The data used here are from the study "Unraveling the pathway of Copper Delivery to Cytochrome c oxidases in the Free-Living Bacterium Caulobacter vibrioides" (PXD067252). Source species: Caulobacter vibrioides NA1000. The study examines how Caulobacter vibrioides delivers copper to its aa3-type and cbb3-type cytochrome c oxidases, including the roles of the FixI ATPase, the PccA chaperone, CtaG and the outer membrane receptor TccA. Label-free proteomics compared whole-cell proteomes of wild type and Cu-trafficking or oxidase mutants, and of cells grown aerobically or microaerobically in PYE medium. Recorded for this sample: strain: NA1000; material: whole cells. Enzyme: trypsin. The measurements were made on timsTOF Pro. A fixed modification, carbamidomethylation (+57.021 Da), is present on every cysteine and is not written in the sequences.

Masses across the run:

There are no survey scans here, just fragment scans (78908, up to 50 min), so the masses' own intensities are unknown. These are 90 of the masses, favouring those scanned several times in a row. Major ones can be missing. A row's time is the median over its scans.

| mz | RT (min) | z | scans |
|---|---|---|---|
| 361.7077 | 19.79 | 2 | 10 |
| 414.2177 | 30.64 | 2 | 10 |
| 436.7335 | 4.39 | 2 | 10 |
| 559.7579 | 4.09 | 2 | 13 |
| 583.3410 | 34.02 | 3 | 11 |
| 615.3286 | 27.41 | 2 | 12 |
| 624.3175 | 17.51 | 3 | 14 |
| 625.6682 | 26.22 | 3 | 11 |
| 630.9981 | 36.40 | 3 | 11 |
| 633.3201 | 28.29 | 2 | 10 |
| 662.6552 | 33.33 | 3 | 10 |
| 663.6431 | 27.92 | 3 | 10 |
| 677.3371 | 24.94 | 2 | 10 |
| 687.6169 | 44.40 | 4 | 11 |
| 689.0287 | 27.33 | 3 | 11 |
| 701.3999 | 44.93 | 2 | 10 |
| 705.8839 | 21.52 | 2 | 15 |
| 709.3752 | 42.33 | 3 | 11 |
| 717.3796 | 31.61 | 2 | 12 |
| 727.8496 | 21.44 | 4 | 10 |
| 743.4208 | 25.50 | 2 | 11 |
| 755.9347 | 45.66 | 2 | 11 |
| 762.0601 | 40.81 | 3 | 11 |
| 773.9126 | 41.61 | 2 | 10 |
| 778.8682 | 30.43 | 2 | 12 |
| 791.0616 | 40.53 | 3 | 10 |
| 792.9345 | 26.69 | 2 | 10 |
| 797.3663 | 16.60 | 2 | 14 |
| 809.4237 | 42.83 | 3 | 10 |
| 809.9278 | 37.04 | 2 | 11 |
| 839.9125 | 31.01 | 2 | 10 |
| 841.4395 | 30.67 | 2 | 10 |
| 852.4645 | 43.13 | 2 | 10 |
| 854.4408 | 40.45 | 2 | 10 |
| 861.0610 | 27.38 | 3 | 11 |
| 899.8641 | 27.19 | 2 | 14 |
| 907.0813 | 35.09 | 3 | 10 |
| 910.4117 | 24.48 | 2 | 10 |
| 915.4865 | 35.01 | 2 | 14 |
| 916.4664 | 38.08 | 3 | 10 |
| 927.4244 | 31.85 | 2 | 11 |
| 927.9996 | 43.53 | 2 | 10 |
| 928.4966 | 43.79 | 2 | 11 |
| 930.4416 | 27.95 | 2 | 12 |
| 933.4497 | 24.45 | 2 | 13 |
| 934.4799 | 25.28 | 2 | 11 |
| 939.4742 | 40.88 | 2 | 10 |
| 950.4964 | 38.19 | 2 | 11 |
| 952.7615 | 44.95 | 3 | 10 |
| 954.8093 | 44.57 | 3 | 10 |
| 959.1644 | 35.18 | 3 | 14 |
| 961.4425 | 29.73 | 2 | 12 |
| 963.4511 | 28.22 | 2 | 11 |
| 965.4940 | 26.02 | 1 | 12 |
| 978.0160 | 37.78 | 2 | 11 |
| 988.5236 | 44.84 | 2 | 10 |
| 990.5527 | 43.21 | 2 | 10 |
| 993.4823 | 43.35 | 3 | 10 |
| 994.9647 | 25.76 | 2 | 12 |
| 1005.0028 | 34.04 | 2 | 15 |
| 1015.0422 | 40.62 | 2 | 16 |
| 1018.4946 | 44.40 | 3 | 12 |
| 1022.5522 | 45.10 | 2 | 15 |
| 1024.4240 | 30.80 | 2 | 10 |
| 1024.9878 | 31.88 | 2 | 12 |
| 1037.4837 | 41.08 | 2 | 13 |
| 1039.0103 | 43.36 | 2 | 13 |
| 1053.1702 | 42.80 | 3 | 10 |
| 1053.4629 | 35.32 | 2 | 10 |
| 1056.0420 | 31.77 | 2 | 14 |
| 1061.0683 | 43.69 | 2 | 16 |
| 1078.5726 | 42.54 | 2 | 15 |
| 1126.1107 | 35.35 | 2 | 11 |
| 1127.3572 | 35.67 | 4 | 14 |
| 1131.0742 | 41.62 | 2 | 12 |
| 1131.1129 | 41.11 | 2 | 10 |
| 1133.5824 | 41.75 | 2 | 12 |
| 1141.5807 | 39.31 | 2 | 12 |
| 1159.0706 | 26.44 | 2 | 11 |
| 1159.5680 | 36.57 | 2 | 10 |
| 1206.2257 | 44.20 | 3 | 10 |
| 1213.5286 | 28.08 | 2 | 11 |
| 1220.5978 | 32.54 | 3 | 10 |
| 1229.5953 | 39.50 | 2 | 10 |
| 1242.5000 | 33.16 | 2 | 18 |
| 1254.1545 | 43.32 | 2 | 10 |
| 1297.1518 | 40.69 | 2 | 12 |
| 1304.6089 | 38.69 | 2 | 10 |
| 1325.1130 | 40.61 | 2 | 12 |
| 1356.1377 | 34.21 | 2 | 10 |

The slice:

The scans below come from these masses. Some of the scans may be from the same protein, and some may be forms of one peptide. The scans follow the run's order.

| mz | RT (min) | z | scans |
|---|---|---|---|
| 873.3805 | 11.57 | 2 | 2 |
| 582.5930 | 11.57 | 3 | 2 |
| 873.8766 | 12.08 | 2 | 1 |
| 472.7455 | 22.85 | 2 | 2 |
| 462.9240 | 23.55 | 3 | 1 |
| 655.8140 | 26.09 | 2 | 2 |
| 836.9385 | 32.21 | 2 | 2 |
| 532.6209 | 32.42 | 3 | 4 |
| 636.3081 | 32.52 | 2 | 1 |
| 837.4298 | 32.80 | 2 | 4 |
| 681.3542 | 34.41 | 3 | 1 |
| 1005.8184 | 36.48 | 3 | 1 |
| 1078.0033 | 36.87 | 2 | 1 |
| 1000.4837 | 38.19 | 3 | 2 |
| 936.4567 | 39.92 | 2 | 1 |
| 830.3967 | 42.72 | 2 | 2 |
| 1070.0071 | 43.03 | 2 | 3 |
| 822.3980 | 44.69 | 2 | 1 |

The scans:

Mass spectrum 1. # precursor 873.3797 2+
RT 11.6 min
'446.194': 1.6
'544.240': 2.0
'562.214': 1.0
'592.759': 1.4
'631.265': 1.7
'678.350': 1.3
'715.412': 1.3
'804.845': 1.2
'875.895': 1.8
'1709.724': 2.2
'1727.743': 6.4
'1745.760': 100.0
Labelled peaks:
  544.240 y5
  631.265 y6 +S
  804.845 y16^2
  446.194 b4
  592.759 b12-18^2
  1745.760 precursor
Sequence: HNGHDAAQGQVSSTEAH [fairly confident, 90%]
Source protein: Efflux pump membrane transporter (acrB2, A0A0H3C4R5)

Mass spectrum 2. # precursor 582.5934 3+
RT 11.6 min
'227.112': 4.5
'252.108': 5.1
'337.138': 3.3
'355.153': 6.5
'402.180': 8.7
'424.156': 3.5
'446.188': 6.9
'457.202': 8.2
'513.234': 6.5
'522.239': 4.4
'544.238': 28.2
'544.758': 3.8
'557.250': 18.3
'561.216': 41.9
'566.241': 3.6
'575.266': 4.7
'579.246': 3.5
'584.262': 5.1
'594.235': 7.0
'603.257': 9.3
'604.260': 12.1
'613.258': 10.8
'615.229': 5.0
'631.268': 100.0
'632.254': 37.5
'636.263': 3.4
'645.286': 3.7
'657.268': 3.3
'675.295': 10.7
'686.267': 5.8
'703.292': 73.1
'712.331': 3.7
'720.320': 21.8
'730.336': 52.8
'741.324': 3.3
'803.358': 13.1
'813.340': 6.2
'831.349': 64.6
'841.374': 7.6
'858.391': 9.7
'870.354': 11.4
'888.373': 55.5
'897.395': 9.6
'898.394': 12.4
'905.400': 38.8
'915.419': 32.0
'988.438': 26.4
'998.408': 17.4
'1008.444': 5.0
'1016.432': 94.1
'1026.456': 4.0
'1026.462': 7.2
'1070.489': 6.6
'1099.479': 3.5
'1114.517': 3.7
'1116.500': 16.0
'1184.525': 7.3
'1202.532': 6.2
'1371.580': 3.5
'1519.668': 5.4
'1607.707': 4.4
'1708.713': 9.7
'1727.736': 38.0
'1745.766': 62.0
Same neutral mass as scan 1, in a different charge state and at about the same time. Recurring here: that scan's b4, y5 and y6.
Labelled peaks:
  227.112 y2 +AH
  457.202 y4 +TE
  544.238 y5 +S
  631.268 y6 +S
  730.336 y7 +V
  858.391 y8 +Q
  915.419 y9 +G
  522.239 y10^2 +Q
  1114.517 y11 +A
  252.108 b2 +HN
  446.188 b4 +GH
  561.216 b5 +D
  632.254 b6 +A
  703.292 b7 +A
  831.349 b8 +Q
  888.373 b9 +G
  1016.432 b10 +Q
  1202.532 b12 +VS
  645.286 b13^2 +S
  1519.668 b15 +TE
  613.258 y6-18
  712.331 y7-18
  841.374 y8-17
  897.395 y9-18
  898.394 y9-17
  1026.456 y10-17
  513.234 y10-18^2
  615.229 b6-17
  686.267 b7-17
  813.340 b8-18
  870.354 b9-18
  998.408 b10-18
  1184.525 b12-18
  604.260 a6
  675.295 a7
  803.358 a8
  988.438 a10
  1745.766 precursor
  424.156 internal NGHD
Sequence: HNGHDAAQGQVSSTEAH [confident, 99%]
Source protein: Efflux pump membrane transporter (acrB2, A0A0H3C4R5)

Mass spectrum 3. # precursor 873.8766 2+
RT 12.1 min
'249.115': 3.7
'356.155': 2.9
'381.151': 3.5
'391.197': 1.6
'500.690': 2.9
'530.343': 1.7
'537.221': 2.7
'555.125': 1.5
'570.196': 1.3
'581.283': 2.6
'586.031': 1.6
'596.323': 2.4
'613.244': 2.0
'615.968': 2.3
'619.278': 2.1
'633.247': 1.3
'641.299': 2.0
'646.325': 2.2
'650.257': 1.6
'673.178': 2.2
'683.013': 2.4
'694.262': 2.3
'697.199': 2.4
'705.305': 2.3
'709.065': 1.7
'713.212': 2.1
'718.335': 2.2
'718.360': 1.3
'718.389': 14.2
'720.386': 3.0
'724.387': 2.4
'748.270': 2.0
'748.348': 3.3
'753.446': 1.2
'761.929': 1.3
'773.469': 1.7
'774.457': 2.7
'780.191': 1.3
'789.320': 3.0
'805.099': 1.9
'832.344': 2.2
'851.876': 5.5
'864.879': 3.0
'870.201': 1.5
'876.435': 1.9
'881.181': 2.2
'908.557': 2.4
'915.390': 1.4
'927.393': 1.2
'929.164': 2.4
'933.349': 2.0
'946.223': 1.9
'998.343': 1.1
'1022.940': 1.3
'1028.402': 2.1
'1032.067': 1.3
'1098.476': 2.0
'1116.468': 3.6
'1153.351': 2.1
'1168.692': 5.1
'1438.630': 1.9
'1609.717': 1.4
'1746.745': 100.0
Labelled peaks:
  356.155 y3 +EAH
  633.247 b6
  832.344 b8 +AQ
  1116.468 b11 +GQV
  500.690 b10-17^2
  1098.476 b11-18
  864.879 precursor-18^2
  1746.745 precursor
Sequence: HN[+0.9840]GHDAAQGQVSSTEAH [doubtful, 35%]
Source protein: Efflux pump membrane transporter (acrB2, A0A0H3C4R5), if the peptide is right

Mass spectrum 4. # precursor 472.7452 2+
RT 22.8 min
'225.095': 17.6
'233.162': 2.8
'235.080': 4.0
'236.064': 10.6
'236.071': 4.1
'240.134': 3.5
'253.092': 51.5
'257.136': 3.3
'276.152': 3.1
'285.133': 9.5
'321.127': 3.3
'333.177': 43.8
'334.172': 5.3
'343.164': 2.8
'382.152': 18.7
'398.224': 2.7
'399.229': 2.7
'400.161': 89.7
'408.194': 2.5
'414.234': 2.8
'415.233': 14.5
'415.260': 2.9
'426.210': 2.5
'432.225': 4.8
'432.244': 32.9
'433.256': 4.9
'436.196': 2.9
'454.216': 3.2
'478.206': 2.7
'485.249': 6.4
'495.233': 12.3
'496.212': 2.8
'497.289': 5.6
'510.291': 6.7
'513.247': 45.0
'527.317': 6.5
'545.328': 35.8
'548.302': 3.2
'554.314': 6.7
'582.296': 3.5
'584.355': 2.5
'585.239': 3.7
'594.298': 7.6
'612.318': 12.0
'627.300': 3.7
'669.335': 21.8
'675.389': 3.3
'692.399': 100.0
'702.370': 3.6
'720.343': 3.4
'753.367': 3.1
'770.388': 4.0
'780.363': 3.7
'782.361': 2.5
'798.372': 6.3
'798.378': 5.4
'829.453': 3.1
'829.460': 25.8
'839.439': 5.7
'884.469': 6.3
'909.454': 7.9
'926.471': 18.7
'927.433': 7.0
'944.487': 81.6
Labelled peaks:
  276.152 y2 +EK
  333.177 y3 +G
  432.244 y4 +V
  545.328 y5 +L
  692.399 y6 +F
  829.453 y7 +H
  415.233 y7^2
  253.092 b2 +DH
  400.161 b3 +F
  513.247 b4 +L
  612.318 b5 +V
  669.335 b6 +G
  798.378 b7 +E
  414.234 y4-18
  527.317 y5-18
  235.080 b2-18
  382.152 b3-18
  495.233 b4-18
  594.298 b5-18
  780.363 b7-18
  225.095 a2
  485.249 a4
  770.388 a7
  944.487 precursor
  285.133 internal HF
  497.289 internal HFLV
Sequence: DHFLVGEK [confident, 99%]
Source protein: Efflux pump membrane transporter (acrB2, A0A0H3C4R5)

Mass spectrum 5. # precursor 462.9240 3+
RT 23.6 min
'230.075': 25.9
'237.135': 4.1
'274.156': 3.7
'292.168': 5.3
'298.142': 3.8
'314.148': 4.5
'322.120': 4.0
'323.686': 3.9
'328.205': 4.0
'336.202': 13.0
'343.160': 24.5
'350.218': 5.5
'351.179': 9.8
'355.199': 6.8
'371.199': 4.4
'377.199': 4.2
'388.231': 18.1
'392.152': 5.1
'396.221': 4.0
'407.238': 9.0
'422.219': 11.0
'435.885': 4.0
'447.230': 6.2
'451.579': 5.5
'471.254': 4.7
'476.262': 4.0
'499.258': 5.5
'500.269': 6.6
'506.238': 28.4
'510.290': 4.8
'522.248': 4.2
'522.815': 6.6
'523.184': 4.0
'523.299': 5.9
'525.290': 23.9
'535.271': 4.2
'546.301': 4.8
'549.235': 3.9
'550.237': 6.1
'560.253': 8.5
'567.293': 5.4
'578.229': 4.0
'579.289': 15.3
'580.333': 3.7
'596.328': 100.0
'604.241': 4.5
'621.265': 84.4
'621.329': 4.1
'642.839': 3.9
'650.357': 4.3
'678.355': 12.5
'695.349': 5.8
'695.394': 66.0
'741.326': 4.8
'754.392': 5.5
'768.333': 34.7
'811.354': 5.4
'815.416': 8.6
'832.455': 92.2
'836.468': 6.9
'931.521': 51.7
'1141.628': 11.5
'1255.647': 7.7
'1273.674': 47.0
Labelled peaks:
  388.231 y3 +NVR
  525.290 y4 +H
  596.328 y5 +A
  695.394 y6 +V
  832.455 y7 +H
  931.521 y8 +V
  522.815 y9^2 +L
  1273.674 y11 +DN
  343.160 b3 +IDN
  396.221 b7^2
  500.269 b9^2 +AH
  371.199 y3-17
  579.289 y5-17
  815.416 y7-17
  1141.628 y10-17
  1255.647 y11-18
  230.075 internal DN
  237.135 internal VH
  336.202 internal VHV
  350.218 internal LVH
  351.179 internal HNV
  407.238 internal VHVA
Sequence: IDNLVHVAHNVR [confident, 99%]
Source protein: UDP-3-O-acylglucosamine N-acyltransferase (lpxD, B8GWR3)
Likely interfering peptide: ASFDEMAR [z=2] - y3 377.199, y4 506.238, y5 621.265, y6 768.333

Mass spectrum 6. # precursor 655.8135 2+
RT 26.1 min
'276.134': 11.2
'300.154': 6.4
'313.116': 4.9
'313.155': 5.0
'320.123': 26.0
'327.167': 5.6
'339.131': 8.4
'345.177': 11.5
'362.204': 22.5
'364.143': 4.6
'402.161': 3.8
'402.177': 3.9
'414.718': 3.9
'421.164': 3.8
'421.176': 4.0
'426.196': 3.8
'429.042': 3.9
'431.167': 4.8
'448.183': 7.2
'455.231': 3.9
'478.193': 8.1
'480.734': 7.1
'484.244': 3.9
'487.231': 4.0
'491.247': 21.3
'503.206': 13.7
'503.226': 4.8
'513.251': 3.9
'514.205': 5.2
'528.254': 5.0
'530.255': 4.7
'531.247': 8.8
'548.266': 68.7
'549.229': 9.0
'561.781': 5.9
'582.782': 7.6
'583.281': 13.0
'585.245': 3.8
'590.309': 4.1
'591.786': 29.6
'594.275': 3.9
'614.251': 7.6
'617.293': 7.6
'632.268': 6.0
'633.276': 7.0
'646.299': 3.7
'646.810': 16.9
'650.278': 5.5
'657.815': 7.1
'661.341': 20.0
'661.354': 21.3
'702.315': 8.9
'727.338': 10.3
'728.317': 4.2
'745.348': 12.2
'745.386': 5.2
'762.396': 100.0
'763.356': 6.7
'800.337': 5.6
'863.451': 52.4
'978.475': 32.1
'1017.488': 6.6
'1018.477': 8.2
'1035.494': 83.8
Labelled peaks:
  362.204 y3 +NTK
  491.247 y4 +E
  548.266 y5 +G
  661.354 y6 +I
  762.396 y7 +T
  863.451 y8 +T
  978.475 y9 +D
  1035.494 y10 +G
  591.786 y11^2 +F
  276.134 b3 +GAF
  448.183 b5 +GD
  549.229 b6 +T
  650.278 b7 +T
  763.356 b8 +I
  345.177 y3-17
  530.255 y5-18
  531.247 y5-17
  480.734 y9-18^2
  1017.488 y10-18
  1018.477 y10-17
  582.782 y11-18^2
  632.268 b7-18
  745.348 b8-18
  646.810 precursor-18^2
  300.154 internal IGE
  320.123 internal FGD
  402.161 internal GENT
Sequence: GAFGDTTIGENTK [confident, 99%]
Source protein: UDP-3-O-acylglucosamine N-acyltransferase (lpxD, B8GWR3)

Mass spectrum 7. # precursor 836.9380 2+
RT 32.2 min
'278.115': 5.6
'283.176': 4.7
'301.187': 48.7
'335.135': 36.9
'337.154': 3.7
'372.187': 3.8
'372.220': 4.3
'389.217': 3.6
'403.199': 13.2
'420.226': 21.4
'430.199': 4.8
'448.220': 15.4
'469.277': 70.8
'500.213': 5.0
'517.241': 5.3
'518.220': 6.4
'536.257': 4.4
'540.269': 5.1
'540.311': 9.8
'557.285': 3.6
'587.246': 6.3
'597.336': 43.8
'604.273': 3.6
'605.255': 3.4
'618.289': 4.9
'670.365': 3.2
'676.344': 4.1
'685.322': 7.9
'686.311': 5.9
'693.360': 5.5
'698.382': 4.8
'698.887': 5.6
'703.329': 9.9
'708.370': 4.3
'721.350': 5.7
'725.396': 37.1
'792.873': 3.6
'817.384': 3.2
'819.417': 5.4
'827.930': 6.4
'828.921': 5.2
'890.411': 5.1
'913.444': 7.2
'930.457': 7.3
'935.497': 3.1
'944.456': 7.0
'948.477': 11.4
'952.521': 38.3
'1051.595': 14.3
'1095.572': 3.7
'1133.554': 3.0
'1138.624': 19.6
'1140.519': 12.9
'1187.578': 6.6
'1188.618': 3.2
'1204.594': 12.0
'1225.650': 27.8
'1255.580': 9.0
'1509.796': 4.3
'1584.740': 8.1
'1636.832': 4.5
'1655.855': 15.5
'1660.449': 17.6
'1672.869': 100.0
Labelled peaks:
  301.187 y3 +PGK
  372.220 y4 +A
  469.277 y5 +P
  540.311 y6 +A
  597.336 y7 +G
  725.396 y8 +Q
  952.521 y10 +NI
  1051.595 y11 +V
  1138.624 y12 +S
  1225.650 y13 +S
  698.382 y15^2 +GL
  1509.796 y16 +N
  278.115 b2 +YN
  335.135 b3 +G
  448.220 b4 +L
  721.350 b7 +SSV
  948.477 b9 +NI
  1133.554 b11 +QG
  1204.594 b12 +A
  283.176 y3-18
  708.370 y8-17
  935.497 y10-17
  517.241 b5-18
  518.220 b5-17
  604.273 b6-18
  605.255 b6-17
  817.384 b8-18
  930.457 b9-18
  1187.578 b12-17
  420.226 a4
  693.360 a7
  827.930 precursor-18^2
  1672.869 precursor
  372.187 internal NGLS
  698.887 y15^2 M+1
Sequence: YNGLSSVNIQGAPAPGK [confident, 99%]
Source protein: Efflux pump membrane transporter (acrB2, A0A0H3C4R5)
Likely interfering peptide: KPYNDFGVTVEGQYGEENFRR [z=3] - b3 389.217, b5 618.289, y10 1255.580, y13 1584.740

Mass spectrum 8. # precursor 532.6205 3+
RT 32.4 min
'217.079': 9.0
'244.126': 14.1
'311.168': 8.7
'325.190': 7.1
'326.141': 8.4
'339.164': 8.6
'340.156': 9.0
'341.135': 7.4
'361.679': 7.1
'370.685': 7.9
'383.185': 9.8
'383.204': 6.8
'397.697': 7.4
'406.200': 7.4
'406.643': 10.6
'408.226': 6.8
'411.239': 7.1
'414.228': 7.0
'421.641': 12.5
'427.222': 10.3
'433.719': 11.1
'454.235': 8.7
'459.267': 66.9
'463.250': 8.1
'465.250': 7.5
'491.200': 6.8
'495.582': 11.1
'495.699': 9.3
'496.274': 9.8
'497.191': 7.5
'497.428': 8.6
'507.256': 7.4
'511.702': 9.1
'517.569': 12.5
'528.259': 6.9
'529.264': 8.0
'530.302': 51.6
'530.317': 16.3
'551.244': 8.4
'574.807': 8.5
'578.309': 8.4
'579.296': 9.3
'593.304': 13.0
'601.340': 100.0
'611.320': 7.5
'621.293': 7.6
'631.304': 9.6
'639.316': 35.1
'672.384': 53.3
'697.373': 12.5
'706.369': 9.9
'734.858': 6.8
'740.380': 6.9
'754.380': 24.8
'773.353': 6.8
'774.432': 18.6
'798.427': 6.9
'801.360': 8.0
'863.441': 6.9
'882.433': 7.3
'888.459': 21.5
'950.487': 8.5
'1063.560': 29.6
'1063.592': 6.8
Labelled peaks:
  459.267 y4
  530.302 y5 +A
  601.340 y6 +A
  672.384 y7 +A
  888.459 y9 +DT
  706.369 y15^2
  697.373 y15-18^2
  507.256 b6-17
  798.427 precursor^2
Sequence: LAPGANALDTAAAVNAR [fairly confident, 90%]
Source protein: Efflux pump membrane transporter (acrB2, A0A0H3C4R5)

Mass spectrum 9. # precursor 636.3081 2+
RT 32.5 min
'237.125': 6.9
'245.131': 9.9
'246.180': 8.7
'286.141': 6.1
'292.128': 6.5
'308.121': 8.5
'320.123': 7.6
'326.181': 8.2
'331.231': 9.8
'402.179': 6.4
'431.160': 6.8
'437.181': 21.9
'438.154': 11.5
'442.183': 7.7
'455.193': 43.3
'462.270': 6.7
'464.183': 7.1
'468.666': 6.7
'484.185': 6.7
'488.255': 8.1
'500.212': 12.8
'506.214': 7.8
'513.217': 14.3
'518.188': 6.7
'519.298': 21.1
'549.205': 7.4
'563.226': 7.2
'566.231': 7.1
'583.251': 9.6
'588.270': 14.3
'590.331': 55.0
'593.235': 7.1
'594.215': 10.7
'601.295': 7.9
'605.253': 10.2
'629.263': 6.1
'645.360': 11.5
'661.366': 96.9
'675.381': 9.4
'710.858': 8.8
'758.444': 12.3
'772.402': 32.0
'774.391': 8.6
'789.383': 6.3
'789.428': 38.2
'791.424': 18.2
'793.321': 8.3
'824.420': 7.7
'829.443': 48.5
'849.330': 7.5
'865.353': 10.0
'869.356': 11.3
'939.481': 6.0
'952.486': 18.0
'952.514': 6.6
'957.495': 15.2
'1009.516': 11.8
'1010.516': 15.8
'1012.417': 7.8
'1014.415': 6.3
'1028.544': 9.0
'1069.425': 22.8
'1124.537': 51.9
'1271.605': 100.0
Labelled peaks:
  331.231 y3 +AIK
  462.270 y4 +M
  519.298 y5 +G
  590.331 y6 +A
  661.366 y7 +A
  789.428 y8 +Q
  952.486 y9 +Y
  1009.516 y10 +G
  1124.537 y11 +N[+0.9840]
  320.123 b3 +FN[+0.9840]G
  1012.417 b10
  772.402 y8-17
  593.235 b5-18
  594.215 b5-17
  793.321 b8-17
  292.128 a3
  1271.605 precursor
Sequence: FN[+0.9840]GYQAAGMAIK [confident, 99%]
Source protein: Efflux pump membrane transporter (acrB2, A0A0H3C4R5)

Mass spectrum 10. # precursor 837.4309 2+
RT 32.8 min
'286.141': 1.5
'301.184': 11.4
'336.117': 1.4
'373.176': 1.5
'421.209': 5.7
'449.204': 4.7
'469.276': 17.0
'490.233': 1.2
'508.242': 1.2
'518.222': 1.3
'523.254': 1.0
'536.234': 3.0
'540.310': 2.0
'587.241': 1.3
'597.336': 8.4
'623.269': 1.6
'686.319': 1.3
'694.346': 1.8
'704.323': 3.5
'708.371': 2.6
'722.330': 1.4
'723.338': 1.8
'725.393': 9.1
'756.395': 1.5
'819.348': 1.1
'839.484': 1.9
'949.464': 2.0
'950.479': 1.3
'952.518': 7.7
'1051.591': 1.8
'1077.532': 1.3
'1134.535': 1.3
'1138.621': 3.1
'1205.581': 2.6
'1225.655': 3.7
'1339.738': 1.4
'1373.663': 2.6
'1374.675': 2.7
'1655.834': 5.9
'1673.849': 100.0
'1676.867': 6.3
Relative to scan 7, this peptide measures about 0.99 Da heavier. Shared peaks include scan 7's y5, y6, y7, y8, y10, y11, y12 and y13. Moved by the same mass: that scan's b3 to 336.117, b4 to 449.204, b7 to 722.330, b9 to 949.464, b11 to 1134.535.
Labelled peaks:
  301.184 y3 +PGK
  469.276 y5 +PA
  540.310 y6 +A
  597.336 y7 +G
  725.393 y8 +Q
  952.518 y10 +NI
  1051.591 y11 +V
  1138.621 y12 +S
  1225.655 y13 +S
  336.117 b3 +YN[+0.9840]G
  449.204 b4 +L
  536.234 b5 +S
  623.269 b6 +S
  722.330 b7 +V
  949.464 b9 +NI
  1077.532 b10 +Q
  1134.535 b11 +G
  1205.581 b12 +A
  1373.663 b14 +PA
  708.371 y8-17
  518.222 b5-18
  704.323 b7-18
  819.348 b8-17
  421.209 a4
  508.242 a5
  1673.849 precursor
  286.141 internal N[+0.9840]GL
  1374.675 b14 M+1
Sequence: YN[+0.9840]GLSSVNIQGAPAPGK [fairly confident, 95%]
Source protein: Efflux pump membrane transporter (acrB2, A0A0H3C4R5)

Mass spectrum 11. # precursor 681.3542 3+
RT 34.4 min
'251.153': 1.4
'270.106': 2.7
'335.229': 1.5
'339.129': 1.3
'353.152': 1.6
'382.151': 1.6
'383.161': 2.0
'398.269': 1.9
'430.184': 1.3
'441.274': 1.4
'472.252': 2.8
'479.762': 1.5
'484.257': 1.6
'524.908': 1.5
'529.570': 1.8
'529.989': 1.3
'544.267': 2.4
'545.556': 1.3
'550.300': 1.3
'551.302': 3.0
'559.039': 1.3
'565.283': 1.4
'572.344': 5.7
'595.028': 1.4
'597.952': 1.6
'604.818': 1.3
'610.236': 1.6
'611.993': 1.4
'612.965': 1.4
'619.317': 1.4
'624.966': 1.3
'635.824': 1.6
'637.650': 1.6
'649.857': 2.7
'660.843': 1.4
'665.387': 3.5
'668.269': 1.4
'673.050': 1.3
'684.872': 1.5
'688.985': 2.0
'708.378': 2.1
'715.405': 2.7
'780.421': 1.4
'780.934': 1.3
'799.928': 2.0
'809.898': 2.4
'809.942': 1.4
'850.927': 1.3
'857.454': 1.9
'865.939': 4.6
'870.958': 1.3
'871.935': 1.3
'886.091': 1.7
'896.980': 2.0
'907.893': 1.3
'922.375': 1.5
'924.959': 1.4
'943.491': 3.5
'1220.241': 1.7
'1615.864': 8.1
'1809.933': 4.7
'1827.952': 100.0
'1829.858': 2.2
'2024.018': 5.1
Labelled peaks:
  335.229 y5^2
  715.405 y12^2
  1615.864 y14 +GE
  1827.952 y16 +PD
  799.928 y14-17^2
  1809.933 y16-18
  270.106 internal PDG
Sequence: DVPDGETWTGFPARPLKR [fairly confident, 90%]
Source protein: UDP-3-O-acylglucosamine N-acyltransferase (lpxD, B8GWR3)

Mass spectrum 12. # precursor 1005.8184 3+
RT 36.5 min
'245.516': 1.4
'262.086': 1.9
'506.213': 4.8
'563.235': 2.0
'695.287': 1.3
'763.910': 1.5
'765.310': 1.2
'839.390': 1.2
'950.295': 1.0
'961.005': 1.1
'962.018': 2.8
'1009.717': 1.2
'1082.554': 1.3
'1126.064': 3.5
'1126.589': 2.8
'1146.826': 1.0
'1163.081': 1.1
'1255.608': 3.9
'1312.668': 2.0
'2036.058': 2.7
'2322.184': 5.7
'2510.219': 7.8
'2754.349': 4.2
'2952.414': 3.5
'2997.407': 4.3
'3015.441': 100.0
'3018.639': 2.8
Labelled peaks:
  961.005 y18^2
  2036.058 y19 +D
  1082.554 y20^2 +Q
  1126.064 y21^2 +S
  2322.184 y22 +A
  2510.219 y24 +GM
  1255.608 y24^2
  2754.349 y26 +ML
  262.086 b2 +NM[+15.9949]
  506.213 b4 +ML
  563.235 b5 +G
  765.310 b7 +MA
  3015.441 precursor
Sequence: NM[+15.9949]MLGMASQDPSLVGVRPNGQDDTPQLK [fairly confident, 85%]
Source protein: Efflux pump membrane transporter (acrB2, A0A0H3C4R5)

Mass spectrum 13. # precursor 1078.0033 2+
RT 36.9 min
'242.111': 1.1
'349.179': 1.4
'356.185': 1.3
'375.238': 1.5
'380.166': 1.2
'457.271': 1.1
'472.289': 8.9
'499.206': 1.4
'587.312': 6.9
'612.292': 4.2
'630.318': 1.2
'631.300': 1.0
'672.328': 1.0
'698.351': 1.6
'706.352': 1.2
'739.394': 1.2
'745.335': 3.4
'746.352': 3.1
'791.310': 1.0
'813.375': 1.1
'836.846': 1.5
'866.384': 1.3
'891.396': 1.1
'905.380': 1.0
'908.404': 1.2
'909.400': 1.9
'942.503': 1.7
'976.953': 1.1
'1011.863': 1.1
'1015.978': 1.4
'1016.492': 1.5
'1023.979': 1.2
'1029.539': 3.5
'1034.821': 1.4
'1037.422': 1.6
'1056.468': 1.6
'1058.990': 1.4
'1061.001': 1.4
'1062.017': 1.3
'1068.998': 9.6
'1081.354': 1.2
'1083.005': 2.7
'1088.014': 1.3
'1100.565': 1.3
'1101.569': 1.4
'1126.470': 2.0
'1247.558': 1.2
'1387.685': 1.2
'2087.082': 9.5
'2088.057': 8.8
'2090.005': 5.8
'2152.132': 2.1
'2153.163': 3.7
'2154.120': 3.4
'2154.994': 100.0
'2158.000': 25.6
Labelled peaks:
  375.238 y3 +LSR
  472.289 y4 +P
  587.312 y5 +D
  942.503 y8 +NLQ
  1029.539 y9 +S
  1100.565 y10 +A
  976.953 y18^2
  630.318 b7
  745.335 b8 +D
  908.404 b9 +Y
  1126.470 b11 +M[+15.9949]A
  698.351 y6-17
  242.111 b3-18
  612.292 b7-18
  1037.422 b10-18
  1068.998 precursor-18^2
  2154.994 precursor
  1101.569 y10 M+1
Sequence: TTGADLADYM[+15.9949]ASNLQDPLSR [confident, 99%]
Source protein: Efflux pump membrane transporter (acrB2, A0A0H3C4R5)

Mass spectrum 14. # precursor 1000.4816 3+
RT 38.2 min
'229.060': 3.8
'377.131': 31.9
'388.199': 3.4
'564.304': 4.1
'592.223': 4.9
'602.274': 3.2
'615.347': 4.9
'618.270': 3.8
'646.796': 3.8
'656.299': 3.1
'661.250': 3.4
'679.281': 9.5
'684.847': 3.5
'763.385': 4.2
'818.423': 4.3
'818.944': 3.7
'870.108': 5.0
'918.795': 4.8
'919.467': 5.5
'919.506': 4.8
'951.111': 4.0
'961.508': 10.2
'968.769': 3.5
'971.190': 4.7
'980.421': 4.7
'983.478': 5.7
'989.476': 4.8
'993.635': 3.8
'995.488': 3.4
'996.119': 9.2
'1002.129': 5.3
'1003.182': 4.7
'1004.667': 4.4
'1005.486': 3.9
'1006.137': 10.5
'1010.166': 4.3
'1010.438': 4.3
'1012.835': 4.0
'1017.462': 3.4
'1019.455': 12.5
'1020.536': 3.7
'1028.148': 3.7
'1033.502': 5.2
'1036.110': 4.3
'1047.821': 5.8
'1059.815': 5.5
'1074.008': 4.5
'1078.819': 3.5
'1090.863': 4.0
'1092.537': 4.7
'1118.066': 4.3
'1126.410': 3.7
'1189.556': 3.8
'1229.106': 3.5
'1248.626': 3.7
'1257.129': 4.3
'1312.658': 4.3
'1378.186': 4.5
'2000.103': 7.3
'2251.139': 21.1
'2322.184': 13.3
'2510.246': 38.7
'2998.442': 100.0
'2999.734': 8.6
Labelled peaks:
  684.847 y12^2
  2251.139 y21
  2322.184 y22 +A
  2510.246 y24 +GM
  918.795 y26^3 +ML
  377.131 b3 +NMM
  1092.537 b21^2
  983.478 y9-18
  229.060 b2-17
  661.250 b6-17
Sequence: NMMLGMASQDPSLVGVRPNGQDDTPQLK [tentative, 60%]
Source protein: Efflux pump membrane transporter (acrB2, A0A0H3C4R5), if the peptide is right

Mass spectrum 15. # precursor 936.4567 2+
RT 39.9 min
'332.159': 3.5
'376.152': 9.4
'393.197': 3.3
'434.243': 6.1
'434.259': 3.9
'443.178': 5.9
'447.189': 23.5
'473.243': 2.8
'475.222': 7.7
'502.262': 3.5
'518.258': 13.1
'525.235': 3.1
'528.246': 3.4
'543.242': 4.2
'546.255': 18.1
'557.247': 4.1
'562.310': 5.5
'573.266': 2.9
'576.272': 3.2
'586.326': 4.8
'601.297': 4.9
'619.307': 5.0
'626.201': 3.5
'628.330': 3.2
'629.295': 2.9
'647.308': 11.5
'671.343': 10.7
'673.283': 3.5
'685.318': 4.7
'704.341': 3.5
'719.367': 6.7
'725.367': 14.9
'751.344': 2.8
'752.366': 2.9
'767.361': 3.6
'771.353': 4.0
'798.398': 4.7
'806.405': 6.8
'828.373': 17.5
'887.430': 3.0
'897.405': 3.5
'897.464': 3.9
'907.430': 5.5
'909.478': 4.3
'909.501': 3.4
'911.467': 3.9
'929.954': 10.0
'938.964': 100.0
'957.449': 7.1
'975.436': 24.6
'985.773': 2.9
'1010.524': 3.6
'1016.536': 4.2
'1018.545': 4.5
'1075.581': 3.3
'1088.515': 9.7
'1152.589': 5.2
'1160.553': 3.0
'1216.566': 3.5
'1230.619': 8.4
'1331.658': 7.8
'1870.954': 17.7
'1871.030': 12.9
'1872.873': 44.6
Labelled peaks:
  393.197 y3 +AM[+15.9949]R
  771.353 y6 +SQY
  828.373 y7 +G
  975.436 y8 +F
  1088.515 y9 +L
  1216.566 y10 +Q
  751.344 y13^2 +GDI
  543.242 b6
  897.464 b9 +IQL
  525.235 b6-18
  767.361 b8-17
Sequence: VDGVGDIQLFGSQYAM[+15.9949]R [fairly confident, 90%]
Source protein: Efflux pump membrane transporter (acrB2, A0A0H3C4R5)

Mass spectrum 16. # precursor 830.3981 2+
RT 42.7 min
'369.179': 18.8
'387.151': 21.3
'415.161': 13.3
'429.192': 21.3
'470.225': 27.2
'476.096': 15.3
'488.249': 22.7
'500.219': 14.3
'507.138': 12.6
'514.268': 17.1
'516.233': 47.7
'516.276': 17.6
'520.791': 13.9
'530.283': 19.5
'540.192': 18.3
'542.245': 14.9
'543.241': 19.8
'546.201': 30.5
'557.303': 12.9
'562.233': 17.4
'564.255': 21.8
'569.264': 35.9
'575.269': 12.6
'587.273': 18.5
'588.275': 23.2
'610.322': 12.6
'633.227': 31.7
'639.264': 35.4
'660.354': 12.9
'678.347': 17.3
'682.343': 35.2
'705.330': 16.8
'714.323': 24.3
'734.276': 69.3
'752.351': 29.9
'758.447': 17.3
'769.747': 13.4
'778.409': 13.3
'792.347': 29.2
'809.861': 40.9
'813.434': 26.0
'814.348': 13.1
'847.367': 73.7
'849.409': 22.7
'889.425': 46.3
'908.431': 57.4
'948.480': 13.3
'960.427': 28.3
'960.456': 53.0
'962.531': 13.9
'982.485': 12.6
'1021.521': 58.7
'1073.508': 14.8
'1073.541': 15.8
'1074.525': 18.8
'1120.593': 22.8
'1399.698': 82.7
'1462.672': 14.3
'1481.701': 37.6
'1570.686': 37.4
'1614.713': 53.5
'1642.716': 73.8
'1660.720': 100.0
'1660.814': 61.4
Labelled peaks:
  575.269 y5
  908.431 y8 +GLY
  1021.521 y9 +I
  1120.593 y10 +V
  540.192 b4
  639.264 b5 +V
  752.351 b6 +I
  470.225 y4-18
  792.347 b7-17
Sequence: NFMM[+15.9949]VIGLYSEDPK [leaning, 80%]; or NFM[+15.9949]MVIGLYSEDPK [doubtful, 10%]
Source protein: Efflux pump membrane transporter (acrB2, A0A0H3C4R5)

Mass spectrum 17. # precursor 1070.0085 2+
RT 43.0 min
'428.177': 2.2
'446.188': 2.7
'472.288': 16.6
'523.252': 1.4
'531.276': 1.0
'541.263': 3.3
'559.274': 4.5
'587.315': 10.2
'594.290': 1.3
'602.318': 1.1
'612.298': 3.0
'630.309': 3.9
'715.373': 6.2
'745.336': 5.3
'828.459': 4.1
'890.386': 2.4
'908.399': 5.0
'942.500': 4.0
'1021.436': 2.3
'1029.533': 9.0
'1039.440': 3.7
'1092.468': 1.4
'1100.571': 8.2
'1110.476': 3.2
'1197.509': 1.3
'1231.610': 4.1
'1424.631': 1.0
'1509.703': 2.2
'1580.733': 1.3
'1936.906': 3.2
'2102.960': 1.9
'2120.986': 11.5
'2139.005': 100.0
Compared with scan 13, the neutral mass is about 15.99 Da lighter. Shared peaks include that scan's b7, b8, b9, y4, y5, y8, y9 and y10. Shifted by that mass: that scan's b11 to 1110.476.
Labelled peaks:
  472.288 y4
  587.315 y5 +D
  715.373 y6 +Q
  828.459 y7 +L
  942.500 y8 +N
  1029.533 y9 +S
  1100.571 y10 +A
  1231.610 y11 +M
  1509.703 y13 +DY
  1580.733 y14 +A
  1936.906 y18
  446.188 b5
  559.274 b6 +L
  630.309 b7 +A
  745.336 b8 +D
  908.399 b9 +Y
  1039.440 b10 +M
  1110.476 b11 +A
  1197.509 b12 +S
  1424.631 b14 +NL
  428.177 b5-18
  541.263 b6-18
  612.298 b7-18
  890.386 b9-18
  1021.436 b10-18
  1092.468 b11-18
  531.276 a6
  602.318 a7
  2139.005 precursor
Sequence: TTGADLADYMASNLQDPLSR [confident, 99%]
Source protein: Efflux pump membrane transporter (acrB2, A0A0H3C4R5)

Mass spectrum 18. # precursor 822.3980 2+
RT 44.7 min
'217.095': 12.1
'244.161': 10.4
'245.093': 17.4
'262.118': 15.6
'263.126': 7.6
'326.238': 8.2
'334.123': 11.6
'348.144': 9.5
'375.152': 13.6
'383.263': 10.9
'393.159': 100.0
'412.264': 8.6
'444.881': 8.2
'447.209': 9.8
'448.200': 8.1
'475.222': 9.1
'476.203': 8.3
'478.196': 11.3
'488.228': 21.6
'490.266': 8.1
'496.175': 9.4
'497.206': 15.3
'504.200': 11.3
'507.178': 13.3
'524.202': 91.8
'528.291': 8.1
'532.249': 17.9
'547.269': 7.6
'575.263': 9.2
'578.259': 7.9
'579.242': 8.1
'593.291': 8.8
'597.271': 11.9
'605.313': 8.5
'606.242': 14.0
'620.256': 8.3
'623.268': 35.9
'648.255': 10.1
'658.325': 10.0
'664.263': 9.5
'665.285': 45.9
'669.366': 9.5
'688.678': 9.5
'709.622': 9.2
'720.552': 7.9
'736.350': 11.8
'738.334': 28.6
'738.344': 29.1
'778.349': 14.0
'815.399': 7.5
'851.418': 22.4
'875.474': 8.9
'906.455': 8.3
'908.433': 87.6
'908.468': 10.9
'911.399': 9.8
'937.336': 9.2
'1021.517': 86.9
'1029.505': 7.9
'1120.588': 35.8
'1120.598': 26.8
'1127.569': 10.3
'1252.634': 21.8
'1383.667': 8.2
Labelled peaks:
  488.228 y4
  575.263 y5 +S
  738.334 y6 +Y
  851.418 y7 +L
  908.433 y8 +G
  1021.517 y9 +I
  1120.588 y10 +V
  262.118 b2 +NF
  393.159 b3 +M
  524.202 b4 +M
  623.268 b5 +V
  736.350 b6 +I
  906.455 b8 +GL
  245.093 b2-17
  375.152 b3-18
  507.178 b4-17
  606.242 b5-17
  383.263 internal VIGL
Sequence: NFMMVIGLYSEDPK [confident, 99%]
Source protein: Efflux pump membrane transporter (acrB2, A0A0H3C4R5)

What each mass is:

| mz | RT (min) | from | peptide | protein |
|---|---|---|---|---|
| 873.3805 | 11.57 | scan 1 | HNGHDAAQGQVSSTEAH | acrB2 |
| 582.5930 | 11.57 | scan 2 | HNGHDAAQGQVSSTEAH | acrB2 |
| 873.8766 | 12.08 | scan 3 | HN[+0.9840]GHDAAQGQVSSTEAH (only a guess) | acrB2, if the peptide is right |
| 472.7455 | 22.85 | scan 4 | DHFLVGEK | acrB2 |
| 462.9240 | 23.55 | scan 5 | IDNLVHVAHNVR | lpxD |
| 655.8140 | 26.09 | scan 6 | GAFGDTTIGENTK | lpxD |
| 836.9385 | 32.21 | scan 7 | YNGLSSVNIQGAPAPGK | acrB2 |
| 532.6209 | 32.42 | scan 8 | LAPGANALDTAAAVNAR | acrB2 |
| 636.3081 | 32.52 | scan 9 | FN[+0.9840]GYQAAGMAIK | acrB2 |
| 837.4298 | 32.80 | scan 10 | YN[+0.9840]GLSSVNIQGAPAPGK | acrB2 |
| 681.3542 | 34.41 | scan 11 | DVPDGETWTGFPARPLKR | lpxD |
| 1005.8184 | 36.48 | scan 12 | NM[+15.9949]MLGMASQDPSLVGVRPNGQDDTPQLK | acrB2 |
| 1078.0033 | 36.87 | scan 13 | TTGADLADYM[+15.9949]ASNLQDPLSR | acrB2 |
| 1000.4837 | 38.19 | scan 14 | NMMLGMASQDPSLVGVRPNGQDDTPQLK (uncertain) | acrB2, if the peptide is right |
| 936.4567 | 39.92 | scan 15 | VDGVGDIQLFGSQYAM[+15.9949]R | acrB2 |
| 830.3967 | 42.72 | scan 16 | NFMM[+15.9949]VIGLYSEDPK (site uncertain) | acrB2 |
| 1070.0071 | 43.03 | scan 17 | TTGADLADYMASNLQDPLSR | acrB2 |
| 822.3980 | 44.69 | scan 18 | NFMMVIGLYSEDPK | acrB2 |

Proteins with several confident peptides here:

- Scans 1, 2, 4, 7, 8, 9, 10, 12, 13, 15, 16, 17 and 18: 9 peptides of Efflux pump membrane transporter (acrB2, A0A0H3C4R5). These scans cover residues 136-186, 282-310, 596-603, 700-727, 818-834 and 1035-1051 of its 1051 residues. Scans 3 and 14 may belong here too.
- Scans 5, 6 and 11: 3 peptides of UDP-3-O-acylglucosamine N-acyltransferase (lpxD, B8GWR3). These scans cover residues 227-251 and 303-320 of its 339 residues.